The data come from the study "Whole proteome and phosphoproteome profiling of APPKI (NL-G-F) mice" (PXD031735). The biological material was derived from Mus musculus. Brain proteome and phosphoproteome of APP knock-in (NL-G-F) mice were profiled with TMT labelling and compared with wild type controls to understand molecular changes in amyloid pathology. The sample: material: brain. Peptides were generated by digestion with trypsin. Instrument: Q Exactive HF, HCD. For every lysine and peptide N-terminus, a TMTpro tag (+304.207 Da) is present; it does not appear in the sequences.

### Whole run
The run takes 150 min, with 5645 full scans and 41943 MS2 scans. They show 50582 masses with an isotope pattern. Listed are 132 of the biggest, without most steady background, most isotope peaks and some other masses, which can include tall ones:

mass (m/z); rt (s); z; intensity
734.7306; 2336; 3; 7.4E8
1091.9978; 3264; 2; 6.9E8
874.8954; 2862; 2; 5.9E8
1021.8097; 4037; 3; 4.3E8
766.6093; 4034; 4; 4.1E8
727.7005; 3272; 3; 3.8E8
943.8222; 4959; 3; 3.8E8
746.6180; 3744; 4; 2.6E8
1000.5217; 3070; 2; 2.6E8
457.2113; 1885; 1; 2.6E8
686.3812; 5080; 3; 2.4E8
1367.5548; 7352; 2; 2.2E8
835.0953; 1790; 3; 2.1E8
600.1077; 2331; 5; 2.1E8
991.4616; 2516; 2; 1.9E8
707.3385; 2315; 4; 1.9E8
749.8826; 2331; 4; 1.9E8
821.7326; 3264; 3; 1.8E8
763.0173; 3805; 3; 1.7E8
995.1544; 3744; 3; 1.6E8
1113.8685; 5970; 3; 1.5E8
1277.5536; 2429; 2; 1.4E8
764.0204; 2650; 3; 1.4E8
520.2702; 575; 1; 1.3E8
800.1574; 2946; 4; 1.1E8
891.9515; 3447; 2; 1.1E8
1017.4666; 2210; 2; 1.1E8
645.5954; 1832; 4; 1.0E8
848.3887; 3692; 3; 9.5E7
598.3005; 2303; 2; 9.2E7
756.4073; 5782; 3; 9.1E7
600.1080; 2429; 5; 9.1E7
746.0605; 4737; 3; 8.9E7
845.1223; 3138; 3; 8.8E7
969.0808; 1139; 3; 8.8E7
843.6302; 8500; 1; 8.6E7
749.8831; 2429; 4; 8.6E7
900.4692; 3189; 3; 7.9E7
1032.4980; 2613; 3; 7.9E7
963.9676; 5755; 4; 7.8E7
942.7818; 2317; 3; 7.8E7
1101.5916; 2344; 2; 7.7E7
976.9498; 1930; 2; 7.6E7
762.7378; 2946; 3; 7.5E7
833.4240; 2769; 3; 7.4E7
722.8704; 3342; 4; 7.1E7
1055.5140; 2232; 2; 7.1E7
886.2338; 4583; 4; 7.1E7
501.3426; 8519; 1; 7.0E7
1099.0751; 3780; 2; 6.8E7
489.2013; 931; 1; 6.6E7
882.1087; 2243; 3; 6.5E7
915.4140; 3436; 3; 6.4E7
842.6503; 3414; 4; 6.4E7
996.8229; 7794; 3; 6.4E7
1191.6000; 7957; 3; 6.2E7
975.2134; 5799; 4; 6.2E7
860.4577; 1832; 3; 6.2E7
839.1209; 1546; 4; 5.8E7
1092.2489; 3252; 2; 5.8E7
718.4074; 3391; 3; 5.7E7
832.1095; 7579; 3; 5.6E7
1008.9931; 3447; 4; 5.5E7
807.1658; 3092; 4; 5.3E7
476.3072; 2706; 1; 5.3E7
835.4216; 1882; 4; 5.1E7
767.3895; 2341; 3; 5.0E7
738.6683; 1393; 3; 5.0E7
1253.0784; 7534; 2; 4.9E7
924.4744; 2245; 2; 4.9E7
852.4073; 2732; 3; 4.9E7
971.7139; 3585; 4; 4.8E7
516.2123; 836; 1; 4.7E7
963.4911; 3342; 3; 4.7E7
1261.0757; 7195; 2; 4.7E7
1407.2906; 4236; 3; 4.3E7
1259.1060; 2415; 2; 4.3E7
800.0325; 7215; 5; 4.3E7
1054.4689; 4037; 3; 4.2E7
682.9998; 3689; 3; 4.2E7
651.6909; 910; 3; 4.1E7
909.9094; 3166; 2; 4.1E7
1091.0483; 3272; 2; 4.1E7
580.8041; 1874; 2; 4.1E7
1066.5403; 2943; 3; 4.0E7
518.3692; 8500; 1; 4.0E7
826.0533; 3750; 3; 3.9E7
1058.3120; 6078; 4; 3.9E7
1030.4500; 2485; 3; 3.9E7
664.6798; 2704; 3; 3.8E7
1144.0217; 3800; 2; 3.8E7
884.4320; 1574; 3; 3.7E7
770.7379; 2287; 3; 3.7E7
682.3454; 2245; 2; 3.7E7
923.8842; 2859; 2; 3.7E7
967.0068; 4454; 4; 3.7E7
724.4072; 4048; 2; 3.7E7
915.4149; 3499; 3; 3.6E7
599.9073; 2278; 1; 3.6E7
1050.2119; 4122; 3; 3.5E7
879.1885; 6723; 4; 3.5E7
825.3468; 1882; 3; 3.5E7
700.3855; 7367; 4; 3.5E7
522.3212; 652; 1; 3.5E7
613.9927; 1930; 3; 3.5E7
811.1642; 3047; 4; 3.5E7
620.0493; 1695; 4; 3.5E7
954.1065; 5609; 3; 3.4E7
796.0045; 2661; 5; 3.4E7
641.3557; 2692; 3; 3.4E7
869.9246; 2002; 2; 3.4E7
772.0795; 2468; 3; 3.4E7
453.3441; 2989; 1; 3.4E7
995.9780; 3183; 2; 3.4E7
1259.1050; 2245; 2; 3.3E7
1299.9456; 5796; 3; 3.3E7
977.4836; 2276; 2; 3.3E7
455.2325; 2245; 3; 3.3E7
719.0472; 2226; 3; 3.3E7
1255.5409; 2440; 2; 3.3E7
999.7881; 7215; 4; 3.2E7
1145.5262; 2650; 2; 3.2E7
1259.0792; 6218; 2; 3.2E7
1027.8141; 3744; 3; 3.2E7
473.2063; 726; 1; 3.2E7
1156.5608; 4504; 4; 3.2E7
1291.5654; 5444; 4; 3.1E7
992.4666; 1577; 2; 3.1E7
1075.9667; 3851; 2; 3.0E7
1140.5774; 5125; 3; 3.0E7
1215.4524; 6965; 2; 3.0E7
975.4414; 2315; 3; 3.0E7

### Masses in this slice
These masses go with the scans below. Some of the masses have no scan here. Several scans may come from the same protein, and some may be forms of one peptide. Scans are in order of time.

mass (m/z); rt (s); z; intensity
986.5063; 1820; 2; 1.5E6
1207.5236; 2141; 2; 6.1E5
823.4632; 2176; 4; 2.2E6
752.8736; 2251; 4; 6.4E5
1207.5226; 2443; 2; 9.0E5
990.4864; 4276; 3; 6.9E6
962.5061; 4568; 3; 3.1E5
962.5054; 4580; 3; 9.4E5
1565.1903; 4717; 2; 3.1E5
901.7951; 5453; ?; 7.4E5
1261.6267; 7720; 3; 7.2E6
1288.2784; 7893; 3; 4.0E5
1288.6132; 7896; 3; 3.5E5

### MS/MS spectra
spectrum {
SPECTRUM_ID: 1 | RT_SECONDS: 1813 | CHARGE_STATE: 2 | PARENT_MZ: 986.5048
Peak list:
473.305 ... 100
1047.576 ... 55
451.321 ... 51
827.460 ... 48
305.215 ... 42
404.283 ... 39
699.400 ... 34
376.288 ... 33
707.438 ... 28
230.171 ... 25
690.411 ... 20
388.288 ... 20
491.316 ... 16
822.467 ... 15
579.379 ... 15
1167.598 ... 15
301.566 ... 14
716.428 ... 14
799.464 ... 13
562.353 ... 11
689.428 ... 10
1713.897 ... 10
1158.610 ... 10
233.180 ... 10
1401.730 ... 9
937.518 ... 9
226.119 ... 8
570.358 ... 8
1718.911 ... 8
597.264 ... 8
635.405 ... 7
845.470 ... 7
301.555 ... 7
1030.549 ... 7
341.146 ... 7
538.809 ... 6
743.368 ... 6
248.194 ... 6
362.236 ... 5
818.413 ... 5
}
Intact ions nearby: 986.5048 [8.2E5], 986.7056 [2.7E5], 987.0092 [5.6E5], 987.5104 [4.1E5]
Likeliest peptide: VS(ph)PEQPQDQQK, very high
From: Protein piccolo (Pclo, Q9QYX7)
Fragment ions:
* 226.119 = QP internal
* 305.215 = tag ion
* 341.146 = PQD internal
* 376.288 = a_1
* 404.283 = b_1
* 451.321 = y_1
* 473.305 = b_2-H3PO4
* 562.353 = y_2-NH3
* 570.358 = b_3-H3PO4
* 579.379 = y_2
* 597.264 = PQDQQ internal
* 689.428 = y_3-H2O
* 690.411 = y_3-NH3
* 699.400 = b_4-H3PO4
* 707.438 = y_3
* 822.467 = y_4
* 827.460 = b_5-H3PO4
* 937.518 = p-H3PO4(2+)
* 1030.549 = y_6-NH3
* 1047.576 = y_6
* 1158.610 = y_7-NH3
* 1167.598 = b_8-H3PO4
* 1401.730 = y_9

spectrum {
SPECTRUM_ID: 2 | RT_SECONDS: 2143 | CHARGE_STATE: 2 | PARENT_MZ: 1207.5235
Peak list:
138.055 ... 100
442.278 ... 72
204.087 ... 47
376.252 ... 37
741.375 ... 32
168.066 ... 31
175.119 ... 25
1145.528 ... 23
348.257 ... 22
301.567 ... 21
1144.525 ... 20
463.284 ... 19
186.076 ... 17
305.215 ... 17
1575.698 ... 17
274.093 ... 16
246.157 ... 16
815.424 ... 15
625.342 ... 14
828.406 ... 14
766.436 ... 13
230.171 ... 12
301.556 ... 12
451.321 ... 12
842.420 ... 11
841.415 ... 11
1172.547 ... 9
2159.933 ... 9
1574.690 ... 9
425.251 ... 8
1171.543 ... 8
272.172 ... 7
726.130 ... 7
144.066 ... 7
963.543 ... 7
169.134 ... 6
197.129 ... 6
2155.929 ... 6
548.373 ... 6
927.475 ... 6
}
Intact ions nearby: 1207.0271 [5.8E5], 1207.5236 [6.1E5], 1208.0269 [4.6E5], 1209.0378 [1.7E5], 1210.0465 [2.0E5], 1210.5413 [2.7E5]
Likeliest peptide: ASYDSVEDSSESENS(ph)PVAR isolated at M+1, very high
From: Protein piccolo (Pclo, Q9QYX7)
Fragment ions:
* 169.134 = PV-CO internal
* 175.119 = y_1
* 197.129 = PV internal
* 246.157 = y_2
* 305.215 = tag ion
* 348.257 = a_1
* 376.252 = b_1
* 425.251 = y_4-NH3
* 442.278 = y_4
* 463.284 = b_2
* 625.342 = y_6-H3PO4
* 741.375 = b_4
* 828.406 = b_5
* 841.415 = y_8-H3PO4
* 842.420 = y_8-H3PO4 isotope
* 927.475 = b_6
* 1144.525 = y_11-H3PO4
* 1145.528 = y_11-H3PO4 isotope
* 1171.543 = b_8
* 1172.547 = b_8 isotope
* 1574.690 = y_15-H3PO4
* 1575.698 = y_15-H3PO4 isotope

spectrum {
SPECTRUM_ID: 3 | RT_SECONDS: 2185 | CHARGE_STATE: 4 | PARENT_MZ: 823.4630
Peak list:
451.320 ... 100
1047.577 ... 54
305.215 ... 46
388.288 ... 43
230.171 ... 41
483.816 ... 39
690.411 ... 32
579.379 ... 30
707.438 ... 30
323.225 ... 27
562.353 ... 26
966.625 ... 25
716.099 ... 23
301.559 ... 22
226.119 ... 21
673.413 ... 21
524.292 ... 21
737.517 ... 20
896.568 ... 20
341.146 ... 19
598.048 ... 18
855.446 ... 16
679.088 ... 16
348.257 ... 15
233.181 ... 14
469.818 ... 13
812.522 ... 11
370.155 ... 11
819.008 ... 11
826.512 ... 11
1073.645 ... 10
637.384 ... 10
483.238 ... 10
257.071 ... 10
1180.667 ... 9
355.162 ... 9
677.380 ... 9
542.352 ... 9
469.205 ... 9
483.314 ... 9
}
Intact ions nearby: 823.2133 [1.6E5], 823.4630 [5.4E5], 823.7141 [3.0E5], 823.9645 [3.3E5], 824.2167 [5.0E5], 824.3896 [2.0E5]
Relative to scan 1, this peptide measures about 1318.83 Da heavier. The peaks in common include that scan's y_1, y_2, y_3 and y_6.
Likeliest peptide: KTQPQKVS(ph)PEQPQDQQK, very high
From: Protein piccolo (Pclo, Q9QYX7)
Fragment ions:
* 226.119 = QP internal
* 305.215 = tag ion
* 341.146 = PQD internal
* 355.162 = PEQ internal
* 451.320 = y_1
* 469.205 = QPQD internal
* 483.816 = b_3(2+)
* 524.292 = y_6(2+)
* 562.353 = y_2-NH3
* 579.379 = y_2
* 690.411 = y_3-NH3
* 707.438 = y_3
* 737.517 = b_1
* 812.522 = b_6(2+)
* 896.568 = b_8-H3PO4(2+)
* 966.625 = b_3
* 1047.577 = y_6
* 1073.645 = b_11-H3PO4(2+)

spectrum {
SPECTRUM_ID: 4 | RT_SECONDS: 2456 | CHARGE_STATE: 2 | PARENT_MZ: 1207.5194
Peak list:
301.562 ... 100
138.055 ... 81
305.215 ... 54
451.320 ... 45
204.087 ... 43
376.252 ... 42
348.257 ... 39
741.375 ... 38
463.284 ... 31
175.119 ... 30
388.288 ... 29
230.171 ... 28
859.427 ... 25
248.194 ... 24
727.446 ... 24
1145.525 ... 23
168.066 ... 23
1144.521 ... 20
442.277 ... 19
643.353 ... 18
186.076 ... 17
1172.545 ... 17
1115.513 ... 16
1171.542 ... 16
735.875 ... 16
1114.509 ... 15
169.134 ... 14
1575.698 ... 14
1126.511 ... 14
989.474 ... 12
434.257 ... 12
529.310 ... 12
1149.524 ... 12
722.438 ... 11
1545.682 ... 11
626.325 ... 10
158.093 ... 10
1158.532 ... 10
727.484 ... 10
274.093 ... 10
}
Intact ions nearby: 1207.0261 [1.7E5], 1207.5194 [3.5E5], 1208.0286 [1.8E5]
Likeliest peptide: ASYDSVEDS(ph)SESENSPVAR isolated at M+1, low; else ASYDSVEDSS(ph)ESENSPVAR isolated at M+1, very low
The fragments leave the site open.
From: Protein piccolo (Pclo, Q9QYX7)
Fragment ions (best match):
* 158.093 = y_1-NH3
* 175.119 = y_1
* 305.215 = tag ion
* 348.257 = a_1
* 376.252 = b_1
* 442.277 = y_4
* 463.284 = b_2
* 529.310 = y_5
* 626.325 = y_6-NH3
* 643.353 = y_6
* 741.375 = b_4
* 859.427 = y_8
* 1144.521 = y_11-H3PO4
* 1145.525 = y_11-H3PO4 isotope
* 1171.542 = b_8
* 1172.545 = b_8 isotope

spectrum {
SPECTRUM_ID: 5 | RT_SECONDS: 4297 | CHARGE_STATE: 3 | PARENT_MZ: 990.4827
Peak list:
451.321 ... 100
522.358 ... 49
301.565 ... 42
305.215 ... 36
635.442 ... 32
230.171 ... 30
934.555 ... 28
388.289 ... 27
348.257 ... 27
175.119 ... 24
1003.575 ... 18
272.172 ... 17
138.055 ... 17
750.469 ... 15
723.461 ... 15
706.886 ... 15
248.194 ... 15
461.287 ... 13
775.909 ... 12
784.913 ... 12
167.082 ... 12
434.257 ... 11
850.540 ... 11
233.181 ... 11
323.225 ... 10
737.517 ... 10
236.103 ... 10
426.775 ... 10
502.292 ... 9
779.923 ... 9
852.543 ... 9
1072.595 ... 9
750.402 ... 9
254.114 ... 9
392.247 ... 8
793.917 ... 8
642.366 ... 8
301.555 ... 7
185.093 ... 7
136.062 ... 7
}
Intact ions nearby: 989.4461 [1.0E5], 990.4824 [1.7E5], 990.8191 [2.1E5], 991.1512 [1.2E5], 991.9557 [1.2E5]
Likeliest peptide: KDS(ph)FSQESSPSS(ph)PSDLAK, high
From: Protein piccolo (Pclo, Q9QYX7)
Fragment ions:
* 167.082 = SP-H2O internal
* 185.093 = SP internal
* 305.215 = tag ion
* 426.775 = b_2(2+)
* 451.321 = y_1
* 461.287 = b_3-H3PO4(2+)
* 502.292 = y_7-H3PO4(2+)
* 522.358 = y_2
* 635.442 = y_3
* 642.366 = b_6-H3PO4(2+)
* 706.886 = b_7-H3PO4(2+)
* 737.517 = b_1
* 750.402 = b_8-H3PO4(2+)
* 750.469 = y_4
* 793.917 = b_9-H3PO4(2+)
* 852.543 = b_2
* 934.555 = y_6
* 1003.575 = y_7-H3PO4

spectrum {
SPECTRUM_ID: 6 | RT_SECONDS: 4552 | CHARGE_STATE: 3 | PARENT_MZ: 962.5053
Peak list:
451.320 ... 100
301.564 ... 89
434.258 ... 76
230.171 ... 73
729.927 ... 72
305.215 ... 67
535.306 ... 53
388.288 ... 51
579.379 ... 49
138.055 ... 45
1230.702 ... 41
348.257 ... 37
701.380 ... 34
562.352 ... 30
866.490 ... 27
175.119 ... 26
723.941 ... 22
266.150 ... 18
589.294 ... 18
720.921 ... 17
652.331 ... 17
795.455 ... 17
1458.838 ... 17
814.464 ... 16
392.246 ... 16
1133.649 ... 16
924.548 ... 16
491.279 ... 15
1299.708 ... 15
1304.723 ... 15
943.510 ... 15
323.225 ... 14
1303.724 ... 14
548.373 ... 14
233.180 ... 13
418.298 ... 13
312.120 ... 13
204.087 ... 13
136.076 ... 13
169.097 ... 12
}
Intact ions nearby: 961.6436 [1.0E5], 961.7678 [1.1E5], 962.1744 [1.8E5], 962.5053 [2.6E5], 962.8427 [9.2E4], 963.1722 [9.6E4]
Likeliest peptide: ETPS(ph)IEKT(ph)PPAVATDQK isolated at M+1, very high
From: Protein piccolo (Pclo, Q9QYX7)
Fragment ions:
* 266.150 = PPA internal
* 305.215 = tag ion
* 434.258 = b_1
* 451.320 = y_1
* 535.306 = b_2
* 562.352 = y_2-NH3
* 579.379 = y_2
* 701.380 = b_4-H3PO4
* 795.455 = y_4
* 814.464 = b_5-H3PO4
* 866.490 = y_5
* 943.510 = b_6-H3PO4
* 1133.649 = y_8
* 1230.702 = y_9

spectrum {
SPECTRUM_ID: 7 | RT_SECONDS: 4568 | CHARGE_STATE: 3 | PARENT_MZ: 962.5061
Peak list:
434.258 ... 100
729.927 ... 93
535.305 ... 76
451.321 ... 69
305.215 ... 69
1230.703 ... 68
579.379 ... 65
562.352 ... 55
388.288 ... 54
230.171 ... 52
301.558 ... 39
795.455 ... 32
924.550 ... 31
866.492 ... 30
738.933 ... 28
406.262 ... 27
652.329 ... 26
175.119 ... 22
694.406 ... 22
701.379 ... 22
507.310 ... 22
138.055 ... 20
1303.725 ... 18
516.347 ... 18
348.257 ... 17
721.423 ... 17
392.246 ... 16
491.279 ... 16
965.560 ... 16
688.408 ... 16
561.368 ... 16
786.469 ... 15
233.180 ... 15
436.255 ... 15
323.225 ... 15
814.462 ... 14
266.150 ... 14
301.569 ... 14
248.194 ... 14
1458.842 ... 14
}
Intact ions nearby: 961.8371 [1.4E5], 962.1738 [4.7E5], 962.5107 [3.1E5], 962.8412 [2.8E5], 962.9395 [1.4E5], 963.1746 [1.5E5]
Likeliest peptide: ETPS(ph)IEKT(ph)PPAVATDQK isolated at M+1, very high
From: Protein piccolo (Pclo, Q9QYX7)
Fragment ions:
* 266.150 = PPA internal
* 305.215 = tag ion
* 406.262 = a_1
* 434.258 = b_1
* 436.255 = PPAVA internal
* 451.321 = y_1
* 507.310 = a_2
* 535.305 = b_2
* 561.368 = y_2-H2O
* 562.352 = y_2-NH3
* 579.379 = y_2
* 688.408 = b_7-H3PO4(2+)
* 694.406 = y_3
* 701.379 = b_4-H3PO4
* 795.455 = y_4
* 814.462 = b_5-H3PO4
* 866.492 = y_5
* 965.560 = y_6
* 1230.703 = y_9

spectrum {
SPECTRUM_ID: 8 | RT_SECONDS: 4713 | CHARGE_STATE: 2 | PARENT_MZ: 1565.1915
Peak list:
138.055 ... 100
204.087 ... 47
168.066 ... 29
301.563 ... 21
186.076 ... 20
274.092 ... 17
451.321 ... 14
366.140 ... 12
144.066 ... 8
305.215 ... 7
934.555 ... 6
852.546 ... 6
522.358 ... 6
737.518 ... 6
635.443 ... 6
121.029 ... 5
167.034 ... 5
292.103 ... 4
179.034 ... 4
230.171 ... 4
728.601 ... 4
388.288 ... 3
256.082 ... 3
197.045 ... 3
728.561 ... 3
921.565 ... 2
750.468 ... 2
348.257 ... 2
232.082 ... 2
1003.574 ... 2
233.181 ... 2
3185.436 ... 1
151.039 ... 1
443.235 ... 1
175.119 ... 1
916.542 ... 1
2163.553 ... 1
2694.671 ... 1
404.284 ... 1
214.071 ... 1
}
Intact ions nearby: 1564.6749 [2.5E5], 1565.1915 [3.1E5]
Likeliest peptide: KDS(ph)FSQES(ph)S(ph)PSS(ph)PSDLAK, very low; else KDS(ph)FS(ph)QESS(ph)PSS(ph)PSDLAK, very low; else KDS(ph)FSQESS(ph)PS(ph)S(ph)PSDLAK, very low; else KDSFS(ph)QES(ph)S(ph)PSS(ph)PSDLAK, very low
The fragments leave the site open.
From: Protein piccolo (Pclo, Q9QYX7), if the peptide is right
Fragment ions (best match):
* 305.215 = tag ion
* 451.321 = y_1
* 522.358 = y_2
* 635.443 = y_3
* 737.518 = b_1
* 750.468 = y_4
* 852.546 = b_2
* 916.542 = y_6-H2O
* 921.565 = b_3-H3PO4
* 934.555 = y_6
* 1003.574 = y_7-H3PO4

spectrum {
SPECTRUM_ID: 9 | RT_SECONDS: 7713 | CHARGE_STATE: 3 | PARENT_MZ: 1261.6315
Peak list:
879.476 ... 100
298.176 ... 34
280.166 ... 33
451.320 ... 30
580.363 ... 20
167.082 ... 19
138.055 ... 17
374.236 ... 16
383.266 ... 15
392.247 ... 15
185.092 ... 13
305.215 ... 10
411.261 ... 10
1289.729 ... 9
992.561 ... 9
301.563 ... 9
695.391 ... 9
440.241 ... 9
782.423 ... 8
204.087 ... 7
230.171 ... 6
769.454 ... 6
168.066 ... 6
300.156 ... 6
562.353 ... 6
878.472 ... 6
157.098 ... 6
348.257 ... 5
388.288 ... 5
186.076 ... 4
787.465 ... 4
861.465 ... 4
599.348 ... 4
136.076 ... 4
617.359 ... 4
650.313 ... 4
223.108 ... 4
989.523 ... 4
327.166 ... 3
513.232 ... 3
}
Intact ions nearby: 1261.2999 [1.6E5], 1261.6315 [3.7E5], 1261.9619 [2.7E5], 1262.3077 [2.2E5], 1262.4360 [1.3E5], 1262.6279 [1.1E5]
Likeliest peptide: SPQGLSDT(ph)GYSSDGISGSLGEIPSLIPSDEK isolated at M+1, very low; else SPQGLSDTGYSSDGISGS(ph)LGEIPSLIPSDEK isolated at M+1, very low; else SPQGLSDTGYSSDGIS(ph)GSLGEIPSLIPSDEK isolated at M+1, very low; else SPQGLSDTGYSS(ph)DGISGSLGEIPSLIPSDEK isolated at M+1, very low
The fragments leave the site open.
From: Protein piccolo (Pclo, Q9QYX7), if the peptide is right
Fragment ions (best match):
* 136.076 = imm(Y)
* 157.098 = PS-CO internal
* 167.082 = PS-H2O internal
* 185.092 = PS internal
* 280.166 = IPS-H2O internal
* 298.176 = IPS internal
* 300.156 = LGE internal
* 305.215 = tag ion
* 392.247 = b_1
* 411.261 = IPSL internal
* 440.241 = y_5(2+)
* 451.320 = y_1
* 562.353 = y_2-H2O
* 580.363 = y_2
* 599.348 = b_3-H2O
* 617.359 = b_3
* 695.391 = y_3
* 769.454 = b_5-H2O
* 782.423 = y_4
* 787.465 = b_5
* 861.465 = y_5-H2O
* 879.476 = y_5
* 989.523 = b_7
* 992.561 = y_6
* 1289.729 = y_9

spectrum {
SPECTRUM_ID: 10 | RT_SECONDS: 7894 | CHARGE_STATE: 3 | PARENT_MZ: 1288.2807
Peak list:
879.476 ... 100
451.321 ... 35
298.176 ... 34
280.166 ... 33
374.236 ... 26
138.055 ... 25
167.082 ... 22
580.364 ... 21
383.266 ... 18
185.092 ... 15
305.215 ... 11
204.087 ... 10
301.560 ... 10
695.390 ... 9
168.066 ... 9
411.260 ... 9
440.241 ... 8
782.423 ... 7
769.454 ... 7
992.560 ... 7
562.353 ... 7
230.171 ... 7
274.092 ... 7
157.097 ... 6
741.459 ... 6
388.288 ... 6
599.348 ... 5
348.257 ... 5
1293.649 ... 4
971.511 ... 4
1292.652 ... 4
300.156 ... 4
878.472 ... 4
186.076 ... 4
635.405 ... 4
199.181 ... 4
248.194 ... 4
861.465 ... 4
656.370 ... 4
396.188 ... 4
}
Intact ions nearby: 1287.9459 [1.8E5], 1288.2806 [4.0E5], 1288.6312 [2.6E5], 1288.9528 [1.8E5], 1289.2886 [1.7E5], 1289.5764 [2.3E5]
Likeliest peptide: S(ph)PQGLSDTGYSSDGISGSLGEIPS(ph)LIPSDEK isolated at M+1, very low; else S(ph)PQGLSDTGYSSDGISGS(ph)LGEIPSLIPSDEK isolated at M+1, very low; else S(ph)PQGLSDTGYSSDGIS(ph)GSLGEIPSLIPSDEK isolated at M+1, very low; else S(ph)PQGLSDTGYSS(ph)DGISGSLGEIPSLIPSDEK isolated at M+1, very low
The fragments leave the site open.
From: Protein piccolo (Pclo, Q9QYX7), if the peptide is right
Fragment ions (best match):
* 157.097 = PS-CO internal
* 167.082 = PS-H2O internal
* 185.092 = PS internal
* 280.166 = IPS-H2O internal
* 298.176 = IPS internal
* 300.156 = LGE internal
* 305.215 = tag ion
* 411.260 = LIPS internal
* 440.241 = y_5(2+)
* 451.321 = y_1
* 562.353 = y_2-H2O
* 580.364 = y_2
* 599.348 = b_3-H3PO4
* 656.370 = b_4-H3PO4
* 695.390 = y_3
* 769.454 = b_5-H3PO4
* 782.423 = y_4
* 861.465 = y_5-H2O
* 879.476 = y_5
* 971.511 = b_7-H3PO4
* 992.560 = y_6
* 1292.652 = b_10-H3PO4
* 1293.649 = b_10-H3PO4 isotope

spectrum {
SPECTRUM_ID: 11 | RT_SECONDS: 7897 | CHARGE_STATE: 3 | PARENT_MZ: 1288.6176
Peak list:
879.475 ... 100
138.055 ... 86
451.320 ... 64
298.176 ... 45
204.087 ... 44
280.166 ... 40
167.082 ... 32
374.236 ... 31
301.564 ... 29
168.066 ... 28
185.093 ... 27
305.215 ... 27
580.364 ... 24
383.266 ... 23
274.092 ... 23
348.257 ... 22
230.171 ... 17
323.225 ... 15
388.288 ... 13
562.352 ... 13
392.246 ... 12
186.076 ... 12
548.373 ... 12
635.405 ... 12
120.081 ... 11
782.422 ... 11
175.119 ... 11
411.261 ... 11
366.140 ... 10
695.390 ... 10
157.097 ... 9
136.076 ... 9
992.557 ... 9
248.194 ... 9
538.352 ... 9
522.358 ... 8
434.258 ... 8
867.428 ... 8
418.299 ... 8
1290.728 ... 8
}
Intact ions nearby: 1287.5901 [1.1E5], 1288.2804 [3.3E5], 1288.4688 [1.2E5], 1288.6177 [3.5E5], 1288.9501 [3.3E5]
Likeliest peptide: no peptide assigned

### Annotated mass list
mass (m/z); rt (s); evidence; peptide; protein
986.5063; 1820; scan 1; VS(ph)PEQPQDQQK; Pclo
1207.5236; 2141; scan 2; ASYDSVEDSSESENS(ph)PVAR isolated at M+1; Pclo
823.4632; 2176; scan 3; KTQPQKVS(ph)PEQPQDQQK; Pclo
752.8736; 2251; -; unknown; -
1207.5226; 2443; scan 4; ASYDSVEDS(ph)SESENSPVAR isolated at M+1 (site uncertain); Pclo
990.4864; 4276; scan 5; KDS(ph)FSQESSPSS(ph)PSDLAK; Pclo
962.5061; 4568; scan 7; ETPS(ph)IEKT(ph)PPAVATDQK isolated at M+1; Pclo
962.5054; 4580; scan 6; ETPS(ph)IEKT(ph)PPAVATDQK isolated at M+1; Pclo
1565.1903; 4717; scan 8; KDS(ph)FSQES(ph)S(ph)PSS(ph)PSDLAK (only a guess); Pclo, if the peptide is right
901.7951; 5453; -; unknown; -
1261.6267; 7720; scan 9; SPQGLSDT(ph)GYSSDGISGSLGEIPSLIPSDEK isolated at M+1 (only a guess); Pclo, if the peptide is right
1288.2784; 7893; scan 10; S(ph)PQGLSDTGYSSDGISGSLGEIPS(ph)LIPSDEK isolated at M+1 (only a guess); Pclo, if the peptide is right
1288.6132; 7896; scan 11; unknown; -

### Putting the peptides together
- Scans 1, 2, 3, 4, 5, 6 and 7: 5 peptides of Protein piccolo (Pclo, Q9QYX7). These scans cover residues 1113-1129, 1330-1347, 1371-1387 and 1443-1461 of its 5068 residues. Scans 8, 9 and 10 may belong here too.